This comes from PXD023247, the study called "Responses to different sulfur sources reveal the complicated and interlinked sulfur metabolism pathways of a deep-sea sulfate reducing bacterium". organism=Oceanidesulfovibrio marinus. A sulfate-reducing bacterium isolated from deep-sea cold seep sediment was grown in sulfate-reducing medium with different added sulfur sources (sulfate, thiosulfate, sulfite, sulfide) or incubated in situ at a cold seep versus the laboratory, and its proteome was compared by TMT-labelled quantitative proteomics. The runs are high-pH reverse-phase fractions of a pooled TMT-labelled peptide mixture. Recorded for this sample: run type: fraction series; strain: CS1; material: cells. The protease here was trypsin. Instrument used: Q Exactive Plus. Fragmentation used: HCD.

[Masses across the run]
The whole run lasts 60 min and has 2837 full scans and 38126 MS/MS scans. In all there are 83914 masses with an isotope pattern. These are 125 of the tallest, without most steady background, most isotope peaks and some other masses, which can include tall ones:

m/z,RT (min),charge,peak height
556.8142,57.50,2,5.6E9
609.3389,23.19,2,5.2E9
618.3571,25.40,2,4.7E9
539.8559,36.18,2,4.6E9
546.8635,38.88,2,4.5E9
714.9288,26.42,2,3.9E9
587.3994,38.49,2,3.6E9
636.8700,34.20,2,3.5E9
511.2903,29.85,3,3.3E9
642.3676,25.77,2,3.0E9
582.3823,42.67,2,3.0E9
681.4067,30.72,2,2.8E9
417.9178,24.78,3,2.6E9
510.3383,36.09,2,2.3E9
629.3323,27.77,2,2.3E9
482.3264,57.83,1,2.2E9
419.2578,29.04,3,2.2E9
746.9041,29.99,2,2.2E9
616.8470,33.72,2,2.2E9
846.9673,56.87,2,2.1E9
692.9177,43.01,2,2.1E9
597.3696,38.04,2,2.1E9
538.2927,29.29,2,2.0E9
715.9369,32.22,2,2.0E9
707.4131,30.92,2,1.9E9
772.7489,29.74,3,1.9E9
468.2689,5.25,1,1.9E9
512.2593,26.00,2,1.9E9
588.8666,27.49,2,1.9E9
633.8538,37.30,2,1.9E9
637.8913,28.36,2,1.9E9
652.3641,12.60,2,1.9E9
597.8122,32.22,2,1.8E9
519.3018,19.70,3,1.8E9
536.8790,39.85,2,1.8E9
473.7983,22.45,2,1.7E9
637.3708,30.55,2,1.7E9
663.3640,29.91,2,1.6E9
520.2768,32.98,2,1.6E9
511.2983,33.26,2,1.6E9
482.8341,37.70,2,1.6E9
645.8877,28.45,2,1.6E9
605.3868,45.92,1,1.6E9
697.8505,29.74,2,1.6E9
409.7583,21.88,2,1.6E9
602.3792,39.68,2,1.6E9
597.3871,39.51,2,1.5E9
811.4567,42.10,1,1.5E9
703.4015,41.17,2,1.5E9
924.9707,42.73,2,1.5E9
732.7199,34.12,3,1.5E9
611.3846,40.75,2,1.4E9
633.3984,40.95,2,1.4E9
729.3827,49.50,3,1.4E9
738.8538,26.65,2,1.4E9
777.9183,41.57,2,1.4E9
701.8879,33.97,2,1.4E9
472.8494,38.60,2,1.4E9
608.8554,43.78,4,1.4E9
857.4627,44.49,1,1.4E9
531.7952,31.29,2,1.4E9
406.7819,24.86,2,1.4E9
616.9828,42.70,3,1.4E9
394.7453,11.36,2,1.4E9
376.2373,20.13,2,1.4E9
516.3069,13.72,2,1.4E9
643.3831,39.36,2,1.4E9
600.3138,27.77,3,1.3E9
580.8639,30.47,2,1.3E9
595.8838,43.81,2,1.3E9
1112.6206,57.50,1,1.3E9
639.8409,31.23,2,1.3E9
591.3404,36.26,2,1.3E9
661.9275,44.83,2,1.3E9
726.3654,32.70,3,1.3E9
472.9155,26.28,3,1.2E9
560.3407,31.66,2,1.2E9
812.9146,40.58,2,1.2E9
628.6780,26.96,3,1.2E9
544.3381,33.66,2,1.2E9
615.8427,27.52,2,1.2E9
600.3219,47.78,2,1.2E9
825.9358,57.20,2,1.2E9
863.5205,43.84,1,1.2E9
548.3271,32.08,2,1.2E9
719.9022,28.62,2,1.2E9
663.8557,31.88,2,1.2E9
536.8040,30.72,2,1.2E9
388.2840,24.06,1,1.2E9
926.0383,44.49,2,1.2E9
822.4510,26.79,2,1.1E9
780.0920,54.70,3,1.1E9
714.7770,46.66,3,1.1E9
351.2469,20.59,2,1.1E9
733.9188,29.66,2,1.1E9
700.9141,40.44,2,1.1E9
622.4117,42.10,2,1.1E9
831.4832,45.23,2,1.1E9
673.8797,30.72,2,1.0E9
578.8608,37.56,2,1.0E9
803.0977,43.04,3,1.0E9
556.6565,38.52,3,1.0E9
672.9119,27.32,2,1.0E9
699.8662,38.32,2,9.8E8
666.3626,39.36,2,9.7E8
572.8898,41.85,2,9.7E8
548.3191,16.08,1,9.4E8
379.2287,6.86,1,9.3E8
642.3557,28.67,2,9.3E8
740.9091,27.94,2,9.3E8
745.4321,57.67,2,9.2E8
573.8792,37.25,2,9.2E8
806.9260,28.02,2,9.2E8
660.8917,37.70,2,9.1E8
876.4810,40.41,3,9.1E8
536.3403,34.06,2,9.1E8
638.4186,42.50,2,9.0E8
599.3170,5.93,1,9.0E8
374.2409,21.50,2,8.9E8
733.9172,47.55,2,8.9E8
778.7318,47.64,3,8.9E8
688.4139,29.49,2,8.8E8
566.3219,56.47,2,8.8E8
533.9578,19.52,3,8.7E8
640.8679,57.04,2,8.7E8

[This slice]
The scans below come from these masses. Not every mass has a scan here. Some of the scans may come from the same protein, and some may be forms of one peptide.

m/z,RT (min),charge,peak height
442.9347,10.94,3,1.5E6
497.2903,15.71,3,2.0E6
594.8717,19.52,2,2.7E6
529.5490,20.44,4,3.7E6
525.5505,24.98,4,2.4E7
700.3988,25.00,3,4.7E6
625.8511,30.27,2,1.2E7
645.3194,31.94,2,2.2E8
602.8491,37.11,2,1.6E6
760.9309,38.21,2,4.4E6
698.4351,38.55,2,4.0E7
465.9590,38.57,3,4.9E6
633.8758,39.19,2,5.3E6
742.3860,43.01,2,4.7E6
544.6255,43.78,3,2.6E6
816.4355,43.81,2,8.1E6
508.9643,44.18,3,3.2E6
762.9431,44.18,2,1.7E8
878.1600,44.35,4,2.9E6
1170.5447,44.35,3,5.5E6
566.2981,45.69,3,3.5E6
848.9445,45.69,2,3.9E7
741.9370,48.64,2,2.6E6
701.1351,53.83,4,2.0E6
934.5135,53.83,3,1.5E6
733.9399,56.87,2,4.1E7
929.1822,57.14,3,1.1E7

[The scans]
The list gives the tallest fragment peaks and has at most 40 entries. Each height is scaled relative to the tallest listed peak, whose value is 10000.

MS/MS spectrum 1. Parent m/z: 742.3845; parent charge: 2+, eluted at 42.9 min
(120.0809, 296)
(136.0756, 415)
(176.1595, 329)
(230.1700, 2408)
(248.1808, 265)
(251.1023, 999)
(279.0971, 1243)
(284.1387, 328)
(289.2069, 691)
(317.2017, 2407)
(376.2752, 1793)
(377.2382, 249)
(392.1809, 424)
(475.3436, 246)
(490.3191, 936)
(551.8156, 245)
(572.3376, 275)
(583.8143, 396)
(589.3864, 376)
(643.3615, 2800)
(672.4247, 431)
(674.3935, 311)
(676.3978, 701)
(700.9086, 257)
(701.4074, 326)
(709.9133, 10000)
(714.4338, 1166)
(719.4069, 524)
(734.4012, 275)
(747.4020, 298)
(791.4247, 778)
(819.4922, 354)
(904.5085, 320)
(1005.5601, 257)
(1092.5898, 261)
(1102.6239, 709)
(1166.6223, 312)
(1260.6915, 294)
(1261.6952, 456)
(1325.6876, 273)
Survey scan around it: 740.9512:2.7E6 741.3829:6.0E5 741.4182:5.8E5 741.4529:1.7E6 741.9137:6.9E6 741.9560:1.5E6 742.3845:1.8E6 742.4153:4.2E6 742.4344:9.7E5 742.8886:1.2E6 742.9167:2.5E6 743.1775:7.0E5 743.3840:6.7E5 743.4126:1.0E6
Marked peaks:
376.2752,y1 +K(+229.16)
490.3191,y2 +N
676.3978,y3 +W
791.4247,y4 +D
904.5085,y5 +L
1005.5601,y6 +T
1092.5898,y7 +S
279.0971,b2 +DY
392.1809,b3 +L
251.1023,a2
136.0756,Imm-Y
230.1700,intact tag
Peptide matches:
1) DYLSTLDWNK(+229.16), 0.99
Protein: Phosphoribosylaminoimidazole-succinocarboxamide synthase (purC, A0ABX6NNK1)

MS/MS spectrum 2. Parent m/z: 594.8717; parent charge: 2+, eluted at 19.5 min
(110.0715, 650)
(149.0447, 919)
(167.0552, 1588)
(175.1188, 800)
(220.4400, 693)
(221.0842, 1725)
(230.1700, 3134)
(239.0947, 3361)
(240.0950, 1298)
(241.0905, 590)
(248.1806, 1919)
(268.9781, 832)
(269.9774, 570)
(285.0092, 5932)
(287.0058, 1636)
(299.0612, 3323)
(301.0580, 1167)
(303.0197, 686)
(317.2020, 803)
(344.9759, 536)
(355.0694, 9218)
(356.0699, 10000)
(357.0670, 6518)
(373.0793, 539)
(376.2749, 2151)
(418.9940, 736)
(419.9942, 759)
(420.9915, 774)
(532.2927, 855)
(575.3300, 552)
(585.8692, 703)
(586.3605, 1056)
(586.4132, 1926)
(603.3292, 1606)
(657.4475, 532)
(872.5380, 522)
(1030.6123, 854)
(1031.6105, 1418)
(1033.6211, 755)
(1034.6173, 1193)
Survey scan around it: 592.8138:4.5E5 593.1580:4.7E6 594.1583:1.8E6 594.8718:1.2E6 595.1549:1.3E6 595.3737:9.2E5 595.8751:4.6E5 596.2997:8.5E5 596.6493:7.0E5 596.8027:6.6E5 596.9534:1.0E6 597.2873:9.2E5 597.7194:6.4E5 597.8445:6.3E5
Marked peaks:
376.2749,y1 +K(+229.16)
586.4132,y3 +PL
657.4475,y4 +A
872.5380,y6 +TN
317.2020,b1 +(+229.16)-S
532.2927,b3 +TN
603.3292,b4 +A
575.3300,a4
585.8692,prec-H2O++
586.3605,prec-NH3++
230.1700,intact tag
Peptide matches:
1) (+229.16)-STNAPLK(+229.16), 0.90
Protein: Glycosyltransferase family 2 protein (E8L03_13030, A0ABX6NI17)

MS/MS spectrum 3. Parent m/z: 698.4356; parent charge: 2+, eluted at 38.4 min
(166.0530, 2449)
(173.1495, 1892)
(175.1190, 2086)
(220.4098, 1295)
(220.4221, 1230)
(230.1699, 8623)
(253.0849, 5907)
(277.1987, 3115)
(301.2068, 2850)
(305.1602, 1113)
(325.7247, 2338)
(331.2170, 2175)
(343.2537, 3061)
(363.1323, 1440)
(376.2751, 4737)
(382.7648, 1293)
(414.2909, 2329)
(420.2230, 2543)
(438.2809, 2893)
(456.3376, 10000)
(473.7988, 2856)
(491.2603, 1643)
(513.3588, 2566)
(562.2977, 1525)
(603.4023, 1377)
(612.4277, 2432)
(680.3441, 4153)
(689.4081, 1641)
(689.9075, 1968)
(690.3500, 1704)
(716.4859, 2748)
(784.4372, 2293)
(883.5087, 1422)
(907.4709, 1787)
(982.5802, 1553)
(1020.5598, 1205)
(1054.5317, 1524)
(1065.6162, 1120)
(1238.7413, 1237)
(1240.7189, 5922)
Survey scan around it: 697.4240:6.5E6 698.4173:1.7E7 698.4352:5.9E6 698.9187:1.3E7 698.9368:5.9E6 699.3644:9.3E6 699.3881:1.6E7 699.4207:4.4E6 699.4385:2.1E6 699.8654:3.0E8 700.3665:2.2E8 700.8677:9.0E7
Marked peaks:
376.2751,y1 +K(+229.16)
784.4372,y5
883.5087,y6 +V
982.5802,y7 +V
301.2068,b1 +(+229.16)-A
414.2909,b2 +I
513.3588,b3 +V
612.4277,b4 +V
230.1699,intact tag
Peptide matches:
1) (+229.16)-AIVVSSFSK(+229.16), 0.99
Protein: Aminotransferase (E8L03_08315, A0ABX6NFX2)

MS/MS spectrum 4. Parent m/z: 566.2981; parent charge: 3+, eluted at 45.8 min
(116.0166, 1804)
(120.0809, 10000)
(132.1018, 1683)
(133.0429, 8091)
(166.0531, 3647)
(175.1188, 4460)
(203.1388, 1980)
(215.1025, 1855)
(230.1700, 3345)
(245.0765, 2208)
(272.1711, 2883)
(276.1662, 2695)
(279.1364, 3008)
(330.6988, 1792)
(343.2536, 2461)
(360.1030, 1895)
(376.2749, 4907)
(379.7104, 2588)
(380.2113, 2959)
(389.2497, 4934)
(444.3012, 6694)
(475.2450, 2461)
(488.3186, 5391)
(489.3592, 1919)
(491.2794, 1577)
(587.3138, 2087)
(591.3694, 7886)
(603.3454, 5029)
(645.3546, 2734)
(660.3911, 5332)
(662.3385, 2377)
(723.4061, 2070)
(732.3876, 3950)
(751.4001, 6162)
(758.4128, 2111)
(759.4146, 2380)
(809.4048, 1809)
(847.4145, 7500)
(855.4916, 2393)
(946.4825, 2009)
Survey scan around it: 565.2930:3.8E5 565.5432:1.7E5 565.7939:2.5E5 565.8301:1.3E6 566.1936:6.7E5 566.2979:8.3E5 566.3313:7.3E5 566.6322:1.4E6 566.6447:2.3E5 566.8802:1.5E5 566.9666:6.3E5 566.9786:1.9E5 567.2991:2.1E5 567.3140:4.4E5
Marked peaks:
175.1188,y1 +R
276.1662,y2 +T
389.2497,y3 +I
488.3186,y4 +V
603.3454,y5 +D
732.3876,y6 +E
847.4145,y7 +D
946.4825,y8 +V
343.2536,b1 +(+229.16)-L
444.3012,b2 +T
591.3694,b3 +F
751.4001,b4 +C(+57.02)
723.4061,a4
215.1025,internal VD
245.0765,internal DE
360.1030,internal DED
120.0809,Imm-F
133.0429,Imm-C(cam)
230.1700,intact tag
Peptide matches:
1) (+229.16)-LTFC(+57.02)VDEDVITR, 0.99
Protein: Aminotransferase (E8L03_08315, A0ABX6NFX2)

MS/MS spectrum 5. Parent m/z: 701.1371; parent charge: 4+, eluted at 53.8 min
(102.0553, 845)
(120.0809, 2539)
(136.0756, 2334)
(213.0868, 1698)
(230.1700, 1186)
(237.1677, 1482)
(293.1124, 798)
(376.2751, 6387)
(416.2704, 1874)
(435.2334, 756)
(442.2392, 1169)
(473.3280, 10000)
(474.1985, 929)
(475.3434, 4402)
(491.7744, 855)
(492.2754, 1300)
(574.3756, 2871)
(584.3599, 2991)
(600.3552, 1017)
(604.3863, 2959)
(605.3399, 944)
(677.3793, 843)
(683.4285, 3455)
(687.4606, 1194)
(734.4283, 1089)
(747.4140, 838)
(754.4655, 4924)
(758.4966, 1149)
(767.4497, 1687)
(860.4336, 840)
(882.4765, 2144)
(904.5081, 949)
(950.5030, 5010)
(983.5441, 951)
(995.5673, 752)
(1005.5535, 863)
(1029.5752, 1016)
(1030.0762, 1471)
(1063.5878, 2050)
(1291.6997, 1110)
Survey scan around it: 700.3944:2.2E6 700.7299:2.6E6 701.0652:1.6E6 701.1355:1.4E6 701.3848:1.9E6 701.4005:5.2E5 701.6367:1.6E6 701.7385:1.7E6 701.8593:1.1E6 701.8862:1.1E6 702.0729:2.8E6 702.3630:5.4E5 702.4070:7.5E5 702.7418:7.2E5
Marked peaks:
376.2751,y1 +K(+229.16)
473.3280,y2 +P
237.1677,y2++
574.3756,y3 +T
687.4606,y4 +I
758.4966,y5 +A
416.2704,b2 +(+229.16)-SV
584.3599,b4 +PA
683.4285,b5 +V
754.4655,b6 +A
213.0868,internal PD
474.1985,internal PDFN
102.0553,Imm-E
120.0809,Imm-F
230.1700,intact tag
Peptide matches:
1) (+229.16)-SVPAVAPDFNLDVEAM(+15.99)AAAITPK(+229.16), 0.90
Protein: Aminotransferase (E8L03_08315, A0ABX6NFX2)

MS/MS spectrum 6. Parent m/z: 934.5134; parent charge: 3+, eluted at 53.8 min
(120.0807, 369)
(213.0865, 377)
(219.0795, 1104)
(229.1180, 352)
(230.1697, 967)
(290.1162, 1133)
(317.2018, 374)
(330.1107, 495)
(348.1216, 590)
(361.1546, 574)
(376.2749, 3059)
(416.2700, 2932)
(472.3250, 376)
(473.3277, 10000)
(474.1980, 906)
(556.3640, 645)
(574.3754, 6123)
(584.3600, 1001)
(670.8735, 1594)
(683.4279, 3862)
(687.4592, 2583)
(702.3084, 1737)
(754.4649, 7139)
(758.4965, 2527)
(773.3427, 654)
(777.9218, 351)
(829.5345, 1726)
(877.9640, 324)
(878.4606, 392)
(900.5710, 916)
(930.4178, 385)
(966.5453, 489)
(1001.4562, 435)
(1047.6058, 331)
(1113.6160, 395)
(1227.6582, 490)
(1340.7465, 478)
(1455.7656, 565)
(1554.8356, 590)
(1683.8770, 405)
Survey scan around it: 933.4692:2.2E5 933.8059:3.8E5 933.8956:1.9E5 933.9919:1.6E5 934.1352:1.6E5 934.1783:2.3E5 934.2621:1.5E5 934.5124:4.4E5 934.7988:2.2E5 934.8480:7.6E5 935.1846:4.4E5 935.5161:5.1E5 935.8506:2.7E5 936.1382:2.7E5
The same neutral mass as scan 5, in a different charge state and at about the same time. The peaks in common include that scan's b4, b5, b6, y1, y2, y3, y4 and y5.
Marked peaks:
376.2749,y1 +K(+229.16)
473.3277,y2 +P
574.3754,y3 +T
687.4592,y4 +I
758.4965,y5 +A
829.5345,y6 +A
900.5710,y7 +A
1047.6058,y8 +M(+15.99)
317.2018,b1 +(+229.16)-S
416.2700,b2 +V
584.3600,b4 +PA
683.4279,b5 +V
754.4649,b6 +A
966.5453,b8 +PD
1113.6160,b9 +F
1227.6582,b10 +N
1340.7465,b11 +L
1455.7656,b12 +D
1554.8356,b13 +V
1683.8770,b14 +E
556.3640,y3-H2O
213.0865,internal PD
219.0795,internal AM(+15.99)
229.1180,internal LD
290.1162,internal AM(+15.99)A
330.1107,internal EAM(+15.99)-H2O
348.1216,internal EAM(+15.99)
361.1546,internal AM(+15.99)AA
474.1980,internal PDFN
702.3084,internal PDFNLD
120.0807,Imm-F
230.1697,intact tag
Peptide matches:
1) (+229.16)-SVPAVAPDFNLDVEAM(+15.99)AAAITPK(+229.16), 0.99
Protein: Aminotransferase (E8L03_08315, A0ABX6NFX2)

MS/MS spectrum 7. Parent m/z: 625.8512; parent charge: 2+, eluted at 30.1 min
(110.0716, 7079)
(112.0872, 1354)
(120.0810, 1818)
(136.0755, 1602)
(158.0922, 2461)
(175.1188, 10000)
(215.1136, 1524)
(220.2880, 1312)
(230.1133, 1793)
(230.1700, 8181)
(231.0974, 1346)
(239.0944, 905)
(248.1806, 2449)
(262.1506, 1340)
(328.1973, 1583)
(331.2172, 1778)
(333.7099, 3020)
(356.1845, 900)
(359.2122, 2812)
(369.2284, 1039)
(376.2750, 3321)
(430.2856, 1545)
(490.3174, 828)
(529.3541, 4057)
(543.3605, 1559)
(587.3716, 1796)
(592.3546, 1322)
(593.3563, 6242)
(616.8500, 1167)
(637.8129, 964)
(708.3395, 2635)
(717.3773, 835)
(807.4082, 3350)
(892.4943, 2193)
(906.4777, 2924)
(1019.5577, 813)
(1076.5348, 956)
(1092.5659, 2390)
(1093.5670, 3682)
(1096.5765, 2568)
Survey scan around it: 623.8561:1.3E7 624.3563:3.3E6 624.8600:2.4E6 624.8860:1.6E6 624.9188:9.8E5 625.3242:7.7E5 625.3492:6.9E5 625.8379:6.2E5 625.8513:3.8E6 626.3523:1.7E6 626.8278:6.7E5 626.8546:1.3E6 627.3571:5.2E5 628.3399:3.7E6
Marked peaks:
175.1188,y1 +R
543.3605,y5
892.4943,y8 +GYE
359.2122,b1 +(+229.16)-E
708.3395,b4 +GYE
807.4082,b5 +V
906.4777,b6 +V
1019.5577,b7 +L
158.0922,y1-NH3
215.1136,y2-NH3
328.1973,y3-NH3
331.2172,a1
616.8500,prec-H2O++
112.0872,Imm-R-NH3
136.0755,Imm-Y
230.1700,intact tag
Peptide matches:
1) (+229.16)-EGYEVVLGR, 0.99
Protein: Glycosyltransferase family 2 protein (E8L03_13030, A0ABX6NI17)

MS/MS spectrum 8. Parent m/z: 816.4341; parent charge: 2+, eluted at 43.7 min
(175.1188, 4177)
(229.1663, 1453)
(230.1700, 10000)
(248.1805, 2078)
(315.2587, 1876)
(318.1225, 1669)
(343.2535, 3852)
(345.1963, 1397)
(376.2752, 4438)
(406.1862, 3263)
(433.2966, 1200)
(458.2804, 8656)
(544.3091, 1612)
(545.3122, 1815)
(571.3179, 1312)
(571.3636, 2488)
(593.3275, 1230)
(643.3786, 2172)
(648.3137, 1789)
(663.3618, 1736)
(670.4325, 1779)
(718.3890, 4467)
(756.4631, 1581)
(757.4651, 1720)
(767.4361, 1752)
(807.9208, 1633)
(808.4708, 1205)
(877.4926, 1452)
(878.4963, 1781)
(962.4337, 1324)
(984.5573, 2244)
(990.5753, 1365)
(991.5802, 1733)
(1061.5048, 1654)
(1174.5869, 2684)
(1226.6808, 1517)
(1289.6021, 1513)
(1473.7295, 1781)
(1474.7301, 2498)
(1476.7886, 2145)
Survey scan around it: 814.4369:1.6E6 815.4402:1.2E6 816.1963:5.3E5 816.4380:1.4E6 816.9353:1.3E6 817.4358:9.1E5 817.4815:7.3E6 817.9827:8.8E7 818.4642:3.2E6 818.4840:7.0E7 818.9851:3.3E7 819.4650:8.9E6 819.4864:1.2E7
Marked peaks:
175.1188,y1 +R
406.1862,y3 +AC(+57.02)
648.3137,y5 +LE
962.4337,y8 +NAE
1061.5048,y9 +V
1174.5869,y10 +I
1289.6021,y11 +D
343.2535,b1 +(+229.16)-L
458.2804,b2 +D
571.3636,b3 +I
670.4325,b4 +V
984.5573,b7 +NAE
1226.6808,b9 +LE
318.1225,y2-NH3
315.2587,a1
807.9208,prec-NH3++
230.1700,intact tag
Peptide matches:
1) (+229.16)-LDIVNAELEAC(+57.02)R, 0.99
Protein: OmpA-like domain-containing protein (E8L03_17150, A0ABX6NK82)

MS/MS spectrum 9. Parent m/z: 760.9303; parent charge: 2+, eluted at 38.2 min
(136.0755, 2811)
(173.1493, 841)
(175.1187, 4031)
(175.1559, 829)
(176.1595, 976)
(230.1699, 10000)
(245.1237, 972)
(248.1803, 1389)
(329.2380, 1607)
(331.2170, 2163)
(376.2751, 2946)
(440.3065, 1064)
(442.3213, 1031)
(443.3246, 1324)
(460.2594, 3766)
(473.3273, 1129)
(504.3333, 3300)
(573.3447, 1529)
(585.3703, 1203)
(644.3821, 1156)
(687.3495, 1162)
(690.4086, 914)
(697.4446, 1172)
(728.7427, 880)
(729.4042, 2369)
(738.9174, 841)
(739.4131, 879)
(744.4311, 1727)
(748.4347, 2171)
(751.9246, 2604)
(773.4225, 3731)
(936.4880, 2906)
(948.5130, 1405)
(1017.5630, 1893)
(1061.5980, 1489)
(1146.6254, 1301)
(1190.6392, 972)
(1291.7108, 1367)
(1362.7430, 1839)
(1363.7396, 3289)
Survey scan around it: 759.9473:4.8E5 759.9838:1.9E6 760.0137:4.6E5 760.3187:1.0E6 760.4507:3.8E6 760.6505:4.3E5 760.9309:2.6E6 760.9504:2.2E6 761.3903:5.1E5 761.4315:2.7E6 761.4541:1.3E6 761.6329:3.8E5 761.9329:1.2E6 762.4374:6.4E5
Marked peaks:
175.1187,y1 +R
585.3703,y5
748.4347,y6 +Y
948.5130,y8 +AE
1061.5980,y9 +I
1190.6392,y10 +E
331.2170,b1 +(+229.16)-T
460.2594,b2 +E
573.3447,b3 +I
644.3821,b4 +A
773.4225,b5 +E
936.4880,b6 +Y
1146.6254,b8 +PL
245.1237,y2-NH3
751.9246,prec-H2O++
136.0755,Imm-Y
230.1699,intact tag
Peptide matches:
1) (+229.16)-TEIAEYPLISR, 0.99
Protein: Phosphoribosylaminoimidazole-succinocarboxamide synthase (purC, A0ABX6NNK1)

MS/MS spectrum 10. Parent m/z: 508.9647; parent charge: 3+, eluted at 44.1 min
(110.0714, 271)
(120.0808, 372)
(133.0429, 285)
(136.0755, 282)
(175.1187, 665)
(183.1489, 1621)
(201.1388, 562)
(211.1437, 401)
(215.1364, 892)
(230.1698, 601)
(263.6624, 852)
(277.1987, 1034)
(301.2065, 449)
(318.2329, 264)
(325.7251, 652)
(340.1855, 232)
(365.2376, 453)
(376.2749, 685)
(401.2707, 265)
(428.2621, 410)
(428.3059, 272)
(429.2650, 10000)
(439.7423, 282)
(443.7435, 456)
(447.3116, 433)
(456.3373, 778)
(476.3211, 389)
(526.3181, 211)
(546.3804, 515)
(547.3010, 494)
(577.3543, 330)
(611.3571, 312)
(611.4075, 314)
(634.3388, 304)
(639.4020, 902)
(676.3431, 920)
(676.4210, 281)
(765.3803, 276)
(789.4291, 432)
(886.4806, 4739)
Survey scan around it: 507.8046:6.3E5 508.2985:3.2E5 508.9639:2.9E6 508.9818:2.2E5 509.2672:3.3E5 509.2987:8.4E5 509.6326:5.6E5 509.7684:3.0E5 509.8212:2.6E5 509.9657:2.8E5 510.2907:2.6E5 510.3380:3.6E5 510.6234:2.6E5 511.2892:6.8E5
Marked peaks:
175.1187,y1 +R
547.3010,y4 +C(+57.02)IV
676.3431,y5 +E
789.4291,y6 +I
886.4806,y7 +P
443.7435,y7++
301.2065,b1 +(+229.16)-A
429.2650,b2 +Q
526.3181,b3 +P
639.4020,b4 +L
401.2707,a2
611.4075,a4
183.1489,internal PL-CO
211.1437,internal PL
340.1855,internal PIE
133.0429,Imm-C(cam)
230.1698,intact tag
Peptide matches:
1) (+229.16)-AQPLPIEC(+57.02)IVR, 0.99
Protein: Phosphoribosylaminoimidazole-succinocarboxamide synthase (purC, A0ABX6NNK1)

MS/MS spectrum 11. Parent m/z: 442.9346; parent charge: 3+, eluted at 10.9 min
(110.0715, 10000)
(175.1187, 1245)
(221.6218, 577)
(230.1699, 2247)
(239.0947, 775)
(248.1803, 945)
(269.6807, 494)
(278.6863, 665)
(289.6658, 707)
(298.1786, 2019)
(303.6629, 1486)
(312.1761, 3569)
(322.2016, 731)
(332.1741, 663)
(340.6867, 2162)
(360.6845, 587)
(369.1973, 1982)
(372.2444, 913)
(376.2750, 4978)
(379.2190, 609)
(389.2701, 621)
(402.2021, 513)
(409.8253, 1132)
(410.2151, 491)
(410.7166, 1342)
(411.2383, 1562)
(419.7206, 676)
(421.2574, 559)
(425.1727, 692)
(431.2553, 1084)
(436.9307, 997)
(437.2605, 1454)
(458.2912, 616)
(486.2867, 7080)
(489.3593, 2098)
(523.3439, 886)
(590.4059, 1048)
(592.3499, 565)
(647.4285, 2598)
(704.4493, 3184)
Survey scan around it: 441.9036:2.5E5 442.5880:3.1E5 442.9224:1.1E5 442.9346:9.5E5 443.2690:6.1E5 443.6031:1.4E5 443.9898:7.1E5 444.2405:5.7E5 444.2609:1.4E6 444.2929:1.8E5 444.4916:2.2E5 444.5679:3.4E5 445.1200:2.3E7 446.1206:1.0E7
Marked peaks:
376.2750,y1 +K(+229.16)
489.3593,y2 +L
590.4059,y3 +T
647.4285,y4 +G
704.4493,y5 +G
421.2574,y6++ +H
372.2444,b2 +(+229.16)-AA
486.2867,b3 +N
312.1761,b4++ +H
340.6867,b5++ +G
369.1973,b6++ +G
419.7206,b7++ +T
303.6629,b4-NH3++
332.1741,b5-NH3++
360.6845,b6-NH3++
410.7166,b7-H2O++
458.2912,a3
436.9307,prec-H2O+++
437.2605,prec-NH3+++
110.0715,Imm-H
230.1699,intact tag
Peptide matches:
1) (+229.16)-AANHGGTLK(+229.16), 0.99
Protein: Aminotransferase (E8L03_08315, A0ABX6NFX2)

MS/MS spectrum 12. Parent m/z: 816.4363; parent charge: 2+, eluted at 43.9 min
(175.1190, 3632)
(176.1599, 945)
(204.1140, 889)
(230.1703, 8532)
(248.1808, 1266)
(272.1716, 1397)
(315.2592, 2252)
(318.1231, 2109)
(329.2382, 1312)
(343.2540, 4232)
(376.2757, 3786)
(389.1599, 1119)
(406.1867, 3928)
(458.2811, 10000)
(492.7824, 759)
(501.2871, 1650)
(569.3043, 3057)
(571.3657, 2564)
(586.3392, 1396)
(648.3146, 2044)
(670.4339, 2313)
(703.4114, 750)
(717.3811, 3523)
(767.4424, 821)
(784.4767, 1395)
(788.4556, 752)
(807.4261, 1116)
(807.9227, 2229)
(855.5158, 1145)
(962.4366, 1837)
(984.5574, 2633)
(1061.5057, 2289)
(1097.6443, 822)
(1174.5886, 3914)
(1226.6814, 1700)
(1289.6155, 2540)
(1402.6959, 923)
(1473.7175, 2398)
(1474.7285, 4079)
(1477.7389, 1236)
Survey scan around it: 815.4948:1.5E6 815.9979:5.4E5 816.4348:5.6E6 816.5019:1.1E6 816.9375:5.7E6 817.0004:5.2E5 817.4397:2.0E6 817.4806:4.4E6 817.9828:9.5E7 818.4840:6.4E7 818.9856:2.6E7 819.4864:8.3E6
Same precursor as scan 8 and at about the same time. Shared peaks include that scan's b9, y1, y3, y5, y8, y9, y10 and y11.
Marked peaks:
175.1190,y1 +R
406.1867,y3 +AC(+57.02)
648.3146,y5 +LE
962.4366,y8 +NAE
1061.5057,y9 +V
1174.5886,y10 +I
1289.6155,y11 +D
343.2540,b1 +(+229.16)-L
458.2811,b2 +D
571.3657,b3 +I
670.4339,b4 +V
784.4767,b5 +N
855.5158,b6 +A
984.5574,b7 +E
1097.6443,b8 +L
1226.6814,b9 +E
318.1231,y2-NH3
389.1599,y3-NH3
315.2592,a1
807.4261,prec-H2O++
807.9227,prec-NH3++
230.1703,intact tag
Peptide matches:
1) (+229.16)-LDIVNAELEAC(+57.02)R, 0.99
Protein: OmpA-like domain-containing protein (E8L03_17150, A0ABX6NK82)

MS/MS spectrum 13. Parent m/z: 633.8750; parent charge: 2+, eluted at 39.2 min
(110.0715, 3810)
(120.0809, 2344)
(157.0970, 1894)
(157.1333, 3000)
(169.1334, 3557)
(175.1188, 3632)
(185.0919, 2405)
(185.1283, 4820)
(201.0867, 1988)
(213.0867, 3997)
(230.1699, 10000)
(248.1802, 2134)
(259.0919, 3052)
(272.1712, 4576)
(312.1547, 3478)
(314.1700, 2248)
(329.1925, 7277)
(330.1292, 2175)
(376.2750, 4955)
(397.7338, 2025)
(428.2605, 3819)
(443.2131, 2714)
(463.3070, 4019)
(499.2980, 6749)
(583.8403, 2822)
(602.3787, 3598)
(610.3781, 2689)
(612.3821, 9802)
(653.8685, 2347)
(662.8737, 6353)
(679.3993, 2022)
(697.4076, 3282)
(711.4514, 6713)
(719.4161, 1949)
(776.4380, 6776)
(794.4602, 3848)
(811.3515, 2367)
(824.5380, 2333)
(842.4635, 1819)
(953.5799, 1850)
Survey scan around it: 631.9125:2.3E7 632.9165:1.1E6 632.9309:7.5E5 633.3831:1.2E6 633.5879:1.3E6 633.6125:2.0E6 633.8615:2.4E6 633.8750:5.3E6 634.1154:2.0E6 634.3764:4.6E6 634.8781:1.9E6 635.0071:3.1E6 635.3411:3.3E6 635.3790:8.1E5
Marked peaks:
175.1188,y1 +R
329.1925,y3 +PG
428.2605,y4 +V
499.2980,y5 +A
612.3821,y6 +L
711.4514,y7 +V
824.5380,y8 +L
953.5799,y9 +E
185.1283,b2 +LA
314.1700,b3 +E
443.2131,b4 +E
157.1333,a2
330.1292,internal AEE
Peptide matches:
1) LAEELVLAVPGR, 0.99
Protein: Aminotransferase (E8L03_08315, A0ABX6NFX2)

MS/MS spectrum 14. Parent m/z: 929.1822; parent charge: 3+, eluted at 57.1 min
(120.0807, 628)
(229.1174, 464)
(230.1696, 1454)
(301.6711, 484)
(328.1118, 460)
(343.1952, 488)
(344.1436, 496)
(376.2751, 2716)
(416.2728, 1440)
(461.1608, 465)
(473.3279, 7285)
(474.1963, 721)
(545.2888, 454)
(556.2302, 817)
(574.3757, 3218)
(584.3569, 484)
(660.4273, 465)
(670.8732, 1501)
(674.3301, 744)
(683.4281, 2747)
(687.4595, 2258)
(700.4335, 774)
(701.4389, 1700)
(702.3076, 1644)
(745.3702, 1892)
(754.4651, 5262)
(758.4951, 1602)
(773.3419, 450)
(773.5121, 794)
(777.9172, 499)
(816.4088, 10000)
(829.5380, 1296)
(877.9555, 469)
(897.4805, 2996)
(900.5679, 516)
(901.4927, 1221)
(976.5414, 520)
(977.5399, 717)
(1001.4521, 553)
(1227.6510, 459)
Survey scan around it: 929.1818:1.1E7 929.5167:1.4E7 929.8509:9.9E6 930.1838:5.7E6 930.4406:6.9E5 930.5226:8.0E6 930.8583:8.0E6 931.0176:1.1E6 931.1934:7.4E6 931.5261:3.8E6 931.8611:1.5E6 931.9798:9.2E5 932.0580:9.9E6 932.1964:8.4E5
Against scan 6, the neutral mass is about 15.99 Da lighter. The peaks in common include that scan's b10, y1, y2, y3, y4, y5, y6 and y7.
Marked peaks:
376.2751,y1 +K(+229.16)
473.3279,y2 +P
574.3757,y3 +T
687.4595,y4 +I
758.4951,y5 +A
829.5380,y6 +A
900.5679,y7 +A
416.2728,b2 +(+229.16)-SV
584.3569,b4 +PA
683.4281,b5 +V
754.4651,b6 +A
1227.6510,b10
901.4927,y15-H2O++
229.1174,internal LD
344.1436,internal DVE
474.1963,internal PDFN
702.3076,internal PDFNLD
120.0807,Imm-F
230.1696,intact tag
Peptide matches:
1) (+229.16)-SVPAVAPDFNLDVEAMAAAITPK(+229.16), 0.99
Protein: Aminotransferase (E8L03_08315, A0ABX6NFX2)

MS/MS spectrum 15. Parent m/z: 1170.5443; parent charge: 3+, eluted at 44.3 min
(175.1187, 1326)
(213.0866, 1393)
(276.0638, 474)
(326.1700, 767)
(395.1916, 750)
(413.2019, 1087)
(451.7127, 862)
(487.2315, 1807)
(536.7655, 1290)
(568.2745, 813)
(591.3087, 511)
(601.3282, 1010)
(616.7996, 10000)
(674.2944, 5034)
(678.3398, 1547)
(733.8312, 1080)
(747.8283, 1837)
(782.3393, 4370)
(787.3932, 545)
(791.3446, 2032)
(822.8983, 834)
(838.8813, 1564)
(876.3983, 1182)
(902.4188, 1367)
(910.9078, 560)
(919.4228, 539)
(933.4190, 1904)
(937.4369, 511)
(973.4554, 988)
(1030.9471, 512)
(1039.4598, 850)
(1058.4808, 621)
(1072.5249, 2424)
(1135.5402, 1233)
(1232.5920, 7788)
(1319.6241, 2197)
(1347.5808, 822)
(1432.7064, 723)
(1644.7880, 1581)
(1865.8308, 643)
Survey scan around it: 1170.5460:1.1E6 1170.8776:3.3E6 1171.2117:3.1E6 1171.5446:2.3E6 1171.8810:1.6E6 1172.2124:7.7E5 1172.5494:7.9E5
Marked peaks:
175.1187,y1 +R
591.3087,y5
678.3398,y6 +S
937.4369,y8 +C(+57.02)V
1135.5402,y10 +PT
568.2745,y10++
1232.5920,y11 +P
616.7996,y11++
1319.6241,y12 +S
1432.7064,y13 +L
1644.7880,y15 +PD
822.8983,y15++
601.3282,b3 +(+229.16)-AYH
787.3932,b5 +GE
902.4188,b6 +D
451.7127,b6++
973.4554,b7 +A
487.2315,b7++
1072.5249,b8 +V
536.7655,b8++
1347.5808,b10 +C(+57.02)D
674.2944,b10++
747.8283,b11++ +F
791.3446,b12++ +S
876.3983,b14++ +LG
1865.8308,b15 +N
933.4190,b15++
1039.4598,b17++ +PD
919.4228,y8-H2O
782.3393,b12-H2O++
838.8813,b13-H2O++
1030.9471,b17-NH3++
213.0866,internal PD
276.0638,internal C(+57.02)D
326.1700,internal PDL
413.2019,internal PDLS
Peptide matches:
1) (+229.16)-AYHGEDAVC(+57.02)DFSLGNPDLSPPTC(+57.02)VSSTLDR, 0.99
Protein: Aminotransferase (E8L03_08315, A0ABX6NFX2)

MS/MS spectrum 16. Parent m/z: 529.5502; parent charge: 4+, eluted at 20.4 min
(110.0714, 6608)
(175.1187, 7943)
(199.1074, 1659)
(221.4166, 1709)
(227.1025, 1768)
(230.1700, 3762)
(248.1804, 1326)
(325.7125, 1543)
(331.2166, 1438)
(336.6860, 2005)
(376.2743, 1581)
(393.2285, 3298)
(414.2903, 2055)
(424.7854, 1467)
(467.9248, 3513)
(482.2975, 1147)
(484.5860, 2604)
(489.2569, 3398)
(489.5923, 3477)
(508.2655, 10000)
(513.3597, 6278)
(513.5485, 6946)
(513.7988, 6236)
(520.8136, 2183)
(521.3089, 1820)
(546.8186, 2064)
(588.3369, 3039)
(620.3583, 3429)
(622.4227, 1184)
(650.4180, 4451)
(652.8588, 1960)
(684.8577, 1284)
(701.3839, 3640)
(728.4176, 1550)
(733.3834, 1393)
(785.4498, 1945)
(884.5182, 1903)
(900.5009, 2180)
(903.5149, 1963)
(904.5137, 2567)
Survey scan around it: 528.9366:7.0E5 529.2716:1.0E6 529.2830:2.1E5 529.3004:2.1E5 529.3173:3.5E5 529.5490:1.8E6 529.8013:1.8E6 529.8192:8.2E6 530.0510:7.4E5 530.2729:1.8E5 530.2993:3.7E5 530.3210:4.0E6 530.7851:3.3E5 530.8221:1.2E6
Marked peaks:
376.2743,y1 +K(+229.16)
424.7854,y3++ +K(+229.16)D
482.2975,y4++ +D
546.8186,y5++ +E
684.8577,y7++ +EM(+15.99)
733.3834,y8++ +P
489.2569,y8+++
414.2903,b2 +(+229.16)-IA
513.3597,b3 +V
650.4180,b4 +H
325.7125,b4++
652.8588,y7-CH4SO++
701.3839,y8-CH4SO++
622.4227,a4
513.5485,prec-CH4SO++++
110.0714,Imm-H
230.1700,intact tag
489.5923,y8+++ M+1
513.7988,prec-CH4SO++++ M+1
Peptide matches:
1) (+229.16)-IAVHPEM(+15.99)EDK(+229.16)DK(+229.16), 0.99
Protein: Aminotransferase (E8L03_08315, A0ABX6NFX2)

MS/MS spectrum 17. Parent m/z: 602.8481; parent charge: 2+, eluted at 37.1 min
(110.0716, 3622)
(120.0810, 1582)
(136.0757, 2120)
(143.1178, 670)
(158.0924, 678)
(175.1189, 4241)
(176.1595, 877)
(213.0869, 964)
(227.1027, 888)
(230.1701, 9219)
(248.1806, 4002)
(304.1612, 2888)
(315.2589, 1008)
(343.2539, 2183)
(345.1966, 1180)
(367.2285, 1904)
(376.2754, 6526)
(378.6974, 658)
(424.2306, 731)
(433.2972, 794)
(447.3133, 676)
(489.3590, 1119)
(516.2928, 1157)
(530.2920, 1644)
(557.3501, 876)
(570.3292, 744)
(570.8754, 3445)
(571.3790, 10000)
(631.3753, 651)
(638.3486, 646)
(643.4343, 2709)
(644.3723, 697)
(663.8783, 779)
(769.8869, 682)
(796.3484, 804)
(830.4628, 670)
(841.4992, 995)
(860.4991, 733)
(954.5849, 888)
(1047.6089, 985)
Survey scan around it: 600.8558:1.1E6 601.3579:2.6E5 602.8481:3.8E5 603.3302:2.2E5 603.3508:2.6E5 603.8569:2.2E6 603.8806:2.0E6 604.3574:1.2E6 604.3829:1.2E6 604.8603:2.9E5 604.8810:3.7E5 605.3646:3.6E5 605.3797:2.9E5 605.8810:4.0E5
Marked peaks:
175.1189,y1 +R
860.4991,y8
345.1966,b1 +(+229.16)-D
830.4628,b6
158.0924,y1-NH3
120.0810,Imm-F
230.1701,intact tag
Peptide matches:
1) (+229.16)-DAPFIGLSR, 0.25
2) (+229.16)-DTVERISR, 0.25
More than one peptide fits the precursor and some of the fragments.
Protein: Replication initiator protein A (E8L03_07165, A0ABX6NDR0), if the peptide is right

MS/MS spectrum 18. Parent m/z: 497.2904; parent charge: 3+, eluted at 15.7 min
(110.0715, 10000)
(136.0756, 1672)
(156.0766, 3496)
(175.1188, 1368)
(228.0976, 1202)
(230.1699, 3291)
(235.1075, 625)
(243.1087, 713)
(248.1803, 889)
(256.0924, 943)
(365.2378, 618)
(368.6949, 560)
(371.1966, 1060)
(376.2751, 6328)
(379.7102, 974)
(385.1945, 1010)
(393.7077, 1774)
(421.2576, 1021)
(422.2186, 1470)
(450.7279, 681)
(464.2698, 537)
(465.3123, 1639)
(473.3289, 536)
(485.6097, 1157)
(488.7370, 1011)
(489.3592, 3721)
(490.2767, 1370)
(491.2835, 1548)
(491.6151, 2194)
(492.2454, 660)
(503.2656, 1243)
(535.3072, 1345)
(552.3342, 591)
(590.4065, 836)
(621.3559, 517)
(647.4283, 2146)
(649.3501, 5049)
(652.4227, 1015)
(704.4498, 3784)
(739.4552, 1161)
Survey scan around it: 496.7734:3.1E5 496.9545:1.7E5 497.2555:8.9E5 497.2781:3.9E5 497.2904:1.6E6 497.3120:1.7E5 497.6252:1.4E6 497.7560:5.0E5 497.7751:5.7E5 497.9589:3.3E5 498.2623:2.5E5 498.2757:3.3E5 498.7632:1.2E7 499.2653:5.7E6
Against scan 11, the neutral mass is about 163.07 Da heavier. Shared peaks include scan 11's y1, y2, y3, y4, y5 and y6++. Shifted by that mass, divided by the ion's charge: scan 11's b2 to 535.3072 (b3 here), b3 to 649.3501 (b4 here), b4++ to 393.7077 (b5++ here), b5++ to 422.2186 (b6++ here), b6++ to 450.7279 (b7++ here).
Marked peaks:
376.2751,y1 +K(+229.16)
489.3592,y2 +L
590.4065,y3 +T
647.4283,y4 +G
704.4498,y5 +G
421.2576,y6++ +H
464.2698,b2 +(+229.16)-YA
535.3072,b3 +A
649.3501,b4 +N
393.7077,b5++ +H
422.2186,b6++ +G
450.7279,b7++ +G
385.1945,b5-NH3++
492.2454,b8-H2O++
365.2378,a1
621.3559,a4
491.2835,prec-H2O+++
491.6151,prec-NH3+++
110.0715,Imm-H
136.0756,Imm-Y
230.1699,intact tag
Peptide matches:
1) (+229.16)-YAANHGGTLK(+229.16), 0.99
Protein: Aminotransferase (E8L03_08315, A0ABX6NFX2)

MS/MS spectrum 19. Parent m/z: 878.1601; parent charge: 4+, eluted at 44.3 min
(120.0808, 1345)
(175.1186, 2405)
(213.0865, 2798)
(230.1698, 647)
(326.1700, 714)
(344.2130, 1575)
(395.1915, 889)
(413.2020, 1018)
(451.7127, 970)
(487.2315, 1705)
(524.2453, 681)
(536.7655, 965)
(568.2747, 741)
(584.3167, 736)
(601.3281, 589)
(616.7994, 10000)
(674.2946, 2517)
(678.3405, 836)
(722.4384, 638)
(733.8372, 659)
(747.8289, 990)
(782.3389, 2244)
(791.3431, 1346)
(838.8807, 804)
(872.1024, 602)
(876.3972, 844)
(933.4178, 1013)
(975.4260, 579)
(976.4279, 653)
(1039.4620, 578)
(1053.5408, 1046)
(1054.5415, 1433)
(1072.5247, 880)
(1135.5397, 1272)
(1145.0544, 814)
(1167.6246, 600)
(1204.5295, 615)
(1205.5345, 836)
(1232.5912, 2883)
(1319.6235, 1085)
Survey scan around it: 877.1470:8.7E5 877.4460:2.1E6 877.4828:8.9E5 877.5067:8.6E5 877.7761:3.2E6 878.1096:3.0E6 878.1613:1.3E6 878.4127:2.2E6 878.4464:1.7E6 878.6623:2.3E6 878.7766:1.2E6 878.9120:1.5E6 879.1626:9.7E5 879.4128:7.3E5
Same neutral mass as scan 15, at another charge and at about the same time. The peaks in common include scan 15's b17++, y1, y6, y10, y10++, y11, y11++ and y12.
Marked peaks:
175.1186,y1 +R
678.3405,y6
1135.5397,y10
568.2747,y10++
1232.5912,y11 +P
616.7994,y11++
1319.6235,y12 +S
601.3281,b3 +(+229.16)-AYH
451.7127,b6++ +GED
487.2315,b7++ +A
1072.5247,b8 +V
536.7655,b8++
674.2946,b10++ +C(+57.02)D
747.8289,b11++ +F
791.3431,b12++ +S
876.3972,b14++ +LG
933.4178,b15++ +N
1039.4620,b17++ +PD
782.3389,b12-H2O++
838.8807,b13-H2O++
213.0865,internal PD
326.1700,internal PDL
413.2020,internal PDLS
120.0808,Imm-F
230.1698,intact tag
Peptide matches:
1) (+229.16)-AYHGEDAVC(+57.02)DFSLGNPDLSPPTC(+57.02)VSSTLDR, 0.99
Protein: Aminotransferase (E8L03_08315, A0ABX6NFX2)
Likely co-fragmented peptide: (+229.16)-NPPAIDTDIFLTQAQHDAYDR (3+), giving y4 524.2453, b5 722.4384, y8 975.4260, b8 1053.5408, y10 1204.5295

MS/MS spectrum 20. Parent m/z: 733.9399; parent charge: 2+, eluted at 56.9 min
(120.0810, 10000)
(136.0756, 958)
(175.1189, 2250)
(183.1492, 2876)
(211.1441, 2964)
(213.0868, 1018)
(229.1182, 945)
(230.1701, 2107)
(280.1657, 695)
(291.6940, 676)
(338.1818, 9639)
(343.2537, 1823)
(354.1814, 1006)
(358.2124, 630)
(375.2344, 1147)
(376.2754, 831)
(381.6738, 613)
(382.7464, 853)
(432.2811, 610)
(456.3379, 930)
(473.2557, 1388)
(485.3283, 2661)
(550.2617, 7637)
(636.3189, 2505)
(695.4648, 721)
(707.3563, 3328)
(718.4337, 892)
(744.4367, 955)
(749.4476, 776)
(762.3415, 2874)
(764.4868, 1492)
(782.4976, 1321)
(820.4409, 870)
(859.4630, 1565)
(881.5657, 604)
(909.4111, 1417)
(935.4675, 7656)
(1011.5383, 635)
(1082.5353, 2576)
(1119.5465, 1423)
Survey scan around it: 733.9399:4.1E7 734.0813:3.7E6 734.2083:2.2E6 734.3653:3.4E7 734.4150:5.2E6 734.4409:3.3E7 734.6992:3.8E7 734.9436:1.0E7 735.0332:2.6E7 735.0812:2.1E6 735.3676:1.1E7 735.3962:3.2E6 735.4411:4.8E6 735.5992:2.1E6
Marked peaks:
376.2754,y1 +K(+229.16)
749.4476,y4 +MIE
1011.5383,y6 +FD
343.2537,b1 +(+229.16)-L
456.3379,b2 +I
718.4337,b4 +FD
120.0810,Imm-F
230.1701,intact tag
Peptide matches:
1) (+229.16)-LIFDMIEK(+229.16), 0.98
Protein: Glycosyltransferase family 2 protein (E8L03_13030, A0ABX6NI17)
Likely co-fragmented peptide: (+229.16)-DQYALDFPLFPDPDYR (3+), giving y1 175.1189, y2 338.1818, b2 473.2557, y4 550.2617, b3 636.3189, b4 707.3563, y6 762.3415, b5 820.4409, y7 909.4111, b6 935.4675, b7 1082.5353, y9 1119.5465

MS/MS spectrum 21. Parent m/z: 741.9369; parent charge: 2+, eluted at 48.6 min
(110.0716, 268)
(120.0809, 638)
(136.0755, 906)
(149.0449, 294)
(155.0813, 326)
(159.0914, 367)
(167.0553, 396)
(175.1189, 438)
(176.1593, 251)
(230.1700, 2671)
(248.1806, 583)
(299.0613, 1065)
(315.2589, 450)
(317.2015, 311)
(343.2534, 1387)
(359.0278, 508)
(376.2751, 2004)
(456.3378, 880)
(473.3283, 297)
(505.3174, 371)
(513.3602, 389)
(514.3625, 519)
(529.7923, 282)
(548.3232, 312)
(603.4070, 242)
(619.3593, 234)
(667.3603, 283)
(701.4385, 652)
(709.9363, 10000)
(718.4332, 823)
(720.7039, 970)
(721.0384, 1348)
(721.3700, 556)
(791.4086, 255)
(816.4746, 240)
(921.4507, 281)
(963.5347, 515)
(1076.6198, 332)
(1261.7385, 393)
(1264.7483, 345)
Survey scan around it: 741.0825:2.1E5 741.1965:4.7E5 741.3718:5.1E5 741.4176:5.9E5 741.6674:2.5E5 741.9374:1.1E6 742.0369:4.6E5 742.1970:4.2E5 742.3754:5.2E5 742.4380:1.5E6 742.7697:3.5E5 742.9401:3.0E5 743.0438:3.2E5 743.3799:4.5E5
Against scan 20, this peptide measures about 15.99 Da heavier. Shared peaks include scan 20's b1, b2, b4 and y1.
Marked peaks:
376.2751,y1 +K(+229.16)
505.3174,y2 +E
343.2534,b1 +(+229.16)-L
456.3378,b2 +I
603.4070,b3 +F
718.4332,b4 +D
701.4385,y4-CH4SO
963.5347,y6-CH4SO
1076.6198,y7-CH4SO
315.2589,a1
709.9363,prec-CH4SO++
120.0809,Imm-F
230.1700,intact tag
Peptide matches:
1) (+229.16)-LIFDM(+15.99)IEK(+229.16), 0.99
Protein: Glycosyltransferase family 2 protein (E8L03_13030, A0ABX6NI17)

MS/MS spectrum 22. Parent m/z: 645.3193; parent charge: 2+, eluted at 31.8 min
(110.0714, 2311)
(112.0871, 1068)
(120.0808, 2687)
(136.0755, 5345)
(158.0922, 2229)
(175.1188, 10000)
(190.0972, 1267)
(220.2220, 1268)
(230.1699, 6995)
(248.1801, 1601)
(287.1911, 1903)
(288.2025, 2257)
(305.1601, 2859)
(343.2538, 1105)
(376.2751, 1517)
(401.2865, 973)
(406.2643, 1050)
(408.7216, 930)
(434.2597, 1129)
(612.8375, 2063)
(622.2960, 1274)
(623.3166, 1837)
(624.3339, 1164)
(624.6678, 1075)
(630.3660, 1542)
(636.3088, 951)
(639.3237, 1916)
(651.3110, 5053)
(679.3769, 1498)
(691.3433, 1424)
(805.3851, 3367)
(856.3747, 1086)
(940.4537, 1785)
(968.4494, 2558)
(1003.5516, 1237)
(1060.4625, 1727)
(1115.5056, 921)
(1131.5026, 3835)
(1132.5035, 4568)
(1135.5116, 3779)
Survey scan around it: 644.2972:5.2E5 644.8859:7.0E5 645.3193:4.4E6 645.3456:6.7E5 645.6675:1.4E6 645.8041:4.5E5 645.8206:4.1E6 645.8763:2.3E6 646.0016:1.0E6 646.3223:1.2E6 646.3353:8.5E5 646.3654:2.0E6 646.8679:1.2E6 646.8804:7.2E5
Marked peaks:
175.1188,y1 +R
639.3237,y5
856.3747,y7 +GC(+57.02)
287.1911,b1 +(+229.16)-G
434.2597,b2 +F
651.3110,b4 +GC(+57.02)
805.3851,b6 +PG
968.4494,b7 +Y
158.0922,y1-NH3
305.1601,y2-NH3
622.2960,y5-NH3
406.2643,a2
623.3166,a4
940.4537,a7
636.3088,prec-H2O++
112.0871,Imm-R-NH3
120.0808,Imm-F
136.0755,Imm-Y
230.1699,intact tag
Peptide matches:
1) (+229.16)-GFGC(+57.02)PGYFR, 0.99
Protein: Aminotransferase (E8L03_08315, A0ABX6NFX2)

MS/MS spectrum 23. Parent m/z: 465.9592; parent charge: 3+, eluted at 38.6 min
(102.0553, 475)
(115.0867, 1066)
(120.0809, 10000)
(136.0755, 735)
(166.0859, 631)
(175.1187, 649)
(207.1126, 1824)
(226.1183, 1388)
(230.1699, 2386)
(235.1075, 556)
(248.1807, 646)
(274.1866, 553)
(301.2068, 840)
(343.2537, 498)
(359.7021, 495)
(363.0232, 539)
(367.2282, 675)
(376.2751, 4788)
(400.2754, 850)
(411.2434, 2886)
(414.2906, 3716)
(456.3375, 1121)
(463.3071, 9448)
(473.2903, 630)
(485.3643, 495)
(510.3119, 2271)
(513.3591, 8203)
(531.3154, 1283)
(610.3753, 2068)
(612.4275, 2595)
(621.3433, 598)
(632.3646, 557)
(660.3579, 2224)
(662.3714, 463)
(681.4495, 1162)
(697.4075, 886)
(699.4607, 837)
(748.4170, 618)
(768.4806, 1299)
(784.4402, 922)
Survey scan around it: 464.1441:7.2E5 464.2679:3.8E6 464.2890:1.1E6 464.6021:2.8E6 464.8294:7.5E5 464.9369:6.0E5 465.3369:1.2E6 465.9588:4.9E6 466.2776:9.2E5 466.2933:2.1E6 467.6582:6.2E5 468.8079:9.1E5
Same neutral mass as scan 3, at another charge and at about the same time. Shared peaks include scan 3's b1, b2, b3, b4, y1 and y5.
Marked peaks:
376.2751,y1 +K(+229.16)
463.3071,y2 +S
610.3753,y3 +F
697.4075,y4 +S
784.4402,y5 +S
301.2068,b1 +(+229.16)-A
414.2906,b2 +I
513.3591,b3 +V
612.4275,b4 +V
699.4607,b5 +S
681.4495,b5-H2O
768.4806,b6-H2O
485.3643,a3
207.1126,internal SF-CO
235.1075,internal SF
120.0809,Imm-F
230.1699,intact tag
Peptide matches:
1) (+229.16)-AIVVSSFSK(+229.16), 0.99
Protein: Aminotransferase (E8L03_08315, A0ABX6NFX2)

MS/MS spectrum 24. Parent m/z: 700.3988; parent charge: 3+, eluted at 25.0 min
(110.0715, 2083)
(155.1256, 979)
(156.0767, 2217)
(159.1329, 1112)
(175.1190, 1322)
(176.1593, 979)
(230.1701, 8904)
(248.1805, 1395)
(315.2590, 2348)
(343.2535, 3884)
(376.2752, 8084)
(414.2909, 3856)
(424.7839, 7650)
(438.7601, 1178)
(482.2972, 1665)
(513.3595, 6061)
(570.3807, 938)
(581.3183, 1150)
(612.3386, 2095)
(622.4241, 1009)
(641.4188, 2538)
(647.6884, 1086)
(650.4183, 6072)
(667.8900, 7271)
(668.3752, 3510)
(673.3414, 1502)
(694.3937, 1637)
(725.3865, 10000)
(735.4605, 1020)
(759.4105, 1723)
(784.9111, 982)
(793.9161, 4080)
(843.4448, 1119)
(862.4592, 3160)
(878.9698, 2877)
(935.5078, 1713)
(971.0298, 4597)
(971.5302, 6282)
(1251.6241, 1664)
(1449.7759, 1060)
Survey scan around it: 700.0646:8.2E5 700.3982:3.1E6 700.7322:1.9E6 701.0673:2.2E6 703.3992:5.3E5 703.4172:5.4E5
Relative to scan 16, this peptide measures about 16.00 Da lighter. Recurring here: scan 16's b2, b3, b4, y1, y3++ and y4++. Shifted by that mass, divided by the ion's charge: that scan's y8++ to 725.3865.
Marked peaks:
376.2752,y1 +K(+229.16)
424.7839,y3++ +K(+229.16)D
482.2972,y4++ +D
612.3386,y6++ +ME
1449.7759,y8 +PE
725.3865,y8++
793.9161,y9++ +H
843.4448,y10++ +V
878.9698,y11++ +A
343.2535,b1 +(+229.16)-I
414.2909,b2 +A
513.3595,b3 +V
650.4183,b4 +H
438.7601,b6++ +PE
1251.6241,b9 +MED
862.4592,b11++ +K(+229.16)D
784.9111,y9-H2O++
315.2590,a1
622.4241,a4
694.3937,prec-H2O+++
110.0715,Imm-H
230.1701,intact tag
Peptide matches:
1) (+229.16)-IAVHPEMEDK(+229.16)DK(+229.16), 0.99
Protein: Aminotransferase (E8L03_08315, A0ABX6NFX2)

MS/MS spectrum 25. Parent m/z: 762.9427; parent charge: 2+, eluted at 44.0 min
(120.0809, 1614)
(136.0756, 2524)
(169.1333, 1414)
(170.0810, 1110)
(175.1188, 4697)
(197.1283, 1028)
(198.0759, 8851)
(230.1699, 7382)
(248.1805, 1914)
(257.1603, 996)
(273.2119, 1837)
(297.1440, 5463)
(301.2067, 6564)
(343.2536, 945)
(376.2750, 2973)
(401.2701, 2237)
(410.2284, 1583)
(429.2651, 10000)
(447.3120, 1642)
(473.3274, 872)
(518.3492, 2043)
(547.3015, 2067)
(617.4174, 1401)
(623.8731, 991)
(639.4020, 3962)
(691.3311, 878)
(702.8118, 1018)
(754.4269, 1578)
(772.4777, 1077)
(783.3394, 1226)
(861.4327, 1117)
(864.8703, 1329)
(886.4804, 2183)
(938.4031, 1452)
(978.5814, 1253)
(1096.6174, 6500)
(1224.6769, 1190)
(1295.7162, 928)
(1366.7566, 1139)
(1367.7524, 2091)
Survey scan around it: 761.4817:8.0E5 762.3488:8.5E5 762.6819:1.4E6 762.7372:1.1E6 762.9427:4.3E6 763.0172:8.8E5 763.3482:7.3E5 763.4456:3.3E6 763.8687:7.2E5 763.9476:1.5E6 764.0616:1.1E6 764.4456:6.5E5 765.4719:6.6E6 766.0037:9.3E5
The same neutral mass as scan 10, at another charge and at about the same time. The peaks in common include scan 10's b1, b2, b4, y1, y4 and y7.
Marked peaks:
175.1188,y1 +R
547.3015,y4 +C(+57.02)IV
886.4804,y7 +PIE
1096.6174,y9 +PL
1224.6769,y10 +Q
301.2067,b1 +(+229.16)-A
429.2651,b2 +Q
639.4020,b4 +PL
978.5814,b7 +PIE
257.1603,y2-NH3
273.2119,a1
401.2701,a2
754.4269,prec-NH3++
230.1699,intact tag
Peptide matches:
1) (+229.16)-AQPLPIEC(+57.02)IVR, 0.99
Protein: Phosphoribosylaminoimidazole-succinocarboxamide synthase (purC, A0ABX6NNK1)
Likely co-fragmented peptide: (+229.16)-ETC(+57.02)AVAFGYEDPVVAAK(+229.16) (3+), giving y1 376.2750, y2 447.3120, y3 518.3492, y4 617.4174, b4 691.3311, b6 861.4327

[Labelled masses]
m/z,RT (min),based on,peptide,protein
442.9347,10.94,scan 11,(+229.16)-AANHGGTLK(+229.16),Aminotransferase (A0ABX6NFX2)
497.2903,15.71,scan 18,(+229.16)-YAANHGGTLK(+229.16),Aminotransferase (A0ABX6NFX2)
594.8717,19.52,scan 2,(+229.16)-STNAPLK(+229.16),Glycosyltransferase family 2 protein (A0ABX6NI17)
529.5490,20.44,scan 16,(+229.16)-IAVHPEM(+15.99)EDK(+229.16)DK(+229.16),Aminotransferase (A0ABX6NFX2)
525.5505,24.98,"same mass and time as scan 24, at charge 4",(+229.16)-IAVHPEMEDK(+229.16)DK(+229.16),Aminotransferase (A0ABX6NFX2)
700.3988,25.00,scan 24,(+229.16)-IAVHPEMEDK(+229.16)DK(+229.16),Aminotransferase (A0ABX6NFX2)
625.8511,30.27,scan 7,(+229.16)-EGYEVVLGR,Glycosyltransferase family 2 protein (A0ABX6NI17)
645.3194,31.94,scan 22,(+229.16)-GFGC(+57.02)PGYFR,Aminotransferase (A0ABX6NFX2)
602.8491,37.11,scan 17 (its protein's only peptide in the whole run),(+229.16)-DAPFIGLSR (only a guess),"Replication initiator protein A (A0ABX6NDR0), if the peptide is right (rests on one peptide)"
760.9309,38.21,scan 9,(+229.16)-TEIAEYPLISR,purC
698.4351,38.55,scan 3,(+229.16)-AIVVSSFSK(+229.16),Aminotransferase (A0ABX6NFX2)
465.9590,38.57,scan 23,(+229.16)-AIVVSSFSK(+229.16),Aminotransferase (A0ABX6NFX2)
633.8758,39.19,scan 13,LAEELVLAVPGR,Aminotransferase (A0ABX6NFX2)
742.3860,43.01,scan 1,DYLSTLDWNK(+229.16),purC
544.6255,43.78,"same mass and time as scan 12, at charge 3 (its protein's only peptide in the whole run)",(+229.16)-LDIVNAELEAC(+57.02)R,OmpA-like domain-containing protein (A0ABX6NK82) (rests on one peptide)
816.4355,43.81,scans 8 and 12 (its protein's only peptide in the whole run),(+229.16)-LDIVNAELEAC(+57.02)R,OmpA-like domain-containing protein (A0ABX6NK82) (rests on one peptide)
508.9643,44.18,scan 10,(+229.16)-AQPLPIEC(+57.02)IVR,purC
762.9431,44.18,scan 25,(+229.16)-AQPLPIEC(+57.02)IVR,purC
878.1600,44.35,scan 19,(+229.16)-AYHGEDAVC(+57.02)DFSLGNPDLSPPTC(+57.02)VSSTLDR,Aminotransferase (A0ABX6NFX2)
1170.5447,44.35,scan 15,(+229.16)-AYHGEDAVC(+57.02)DFSLGNPDLSPPTC(+57.02)VSSTLDR,Aminotransferase (A0ABX6NFX2)
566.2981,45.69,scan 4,(+229.16)-LTFC(+57.02)VDEDVITR,Aminotransferase (A0ABX6NFX2)
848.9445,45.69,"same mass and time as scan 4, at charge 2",(+229.16)-LTFC(+57.02)VDEDVITR,Aminotransferase (A0ABX6NFX2)
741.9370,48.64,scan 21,(+229.16)-LIFDM(+15.99)IEK(+229.16),Glycosyltransferase family 2 protein (A0ABX6NI17)
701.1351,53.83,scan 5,(+229.16)-SVPAVAPDFNLDVEAM(+15.99)AAAITPK(+229.16),Aminotransferase (A0ABX6NFX2)
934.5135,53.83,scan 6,(+229.16)-SVPAVAPDFNLDVEAM(+15.99)AAAITPK(+229.16),Aminotransferase (A0ABX6NFX2)
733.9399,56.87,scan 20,(+229.16)-LIFDMIEK(+229.16),Glycosyltransferase family 2 protein (A0ABX6NI17)
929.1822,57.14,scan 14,(+229.16)-SVPAVAPDFNLDVEAMAAAITPK(+229.16),Aminotransferase (A0ABX6NFX2)

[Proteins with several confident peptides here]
- Scans 1, 9, 10 and 25: 3 peptides of Phosphoribosylaminoimidazole-succinocarboxamide synthase (purC, A0ABX6NNK1). These scans cover residues 7-17, 105-115 and 256-265 of its 298 residues.
- Scans 2, 7, 20 and 21: 3 peptides of Glycosyltransferase family 2 protein (E8L03_13030, A0ABX6NI17). These scans cover residues 5-11, 111-118 and 121-129 of its 321 residues.
- Scans 3, 4, 5, 6, 11, 13, 14, 15, 16, 18, 19, 22, 23 and 24: 9 peptides of Aminotransferase (E8L03_08315, A0ABX6NFX2). These scans cover residues 30-59, 139-171, 239-247, 259-270 and 354-386 of its 397 residues.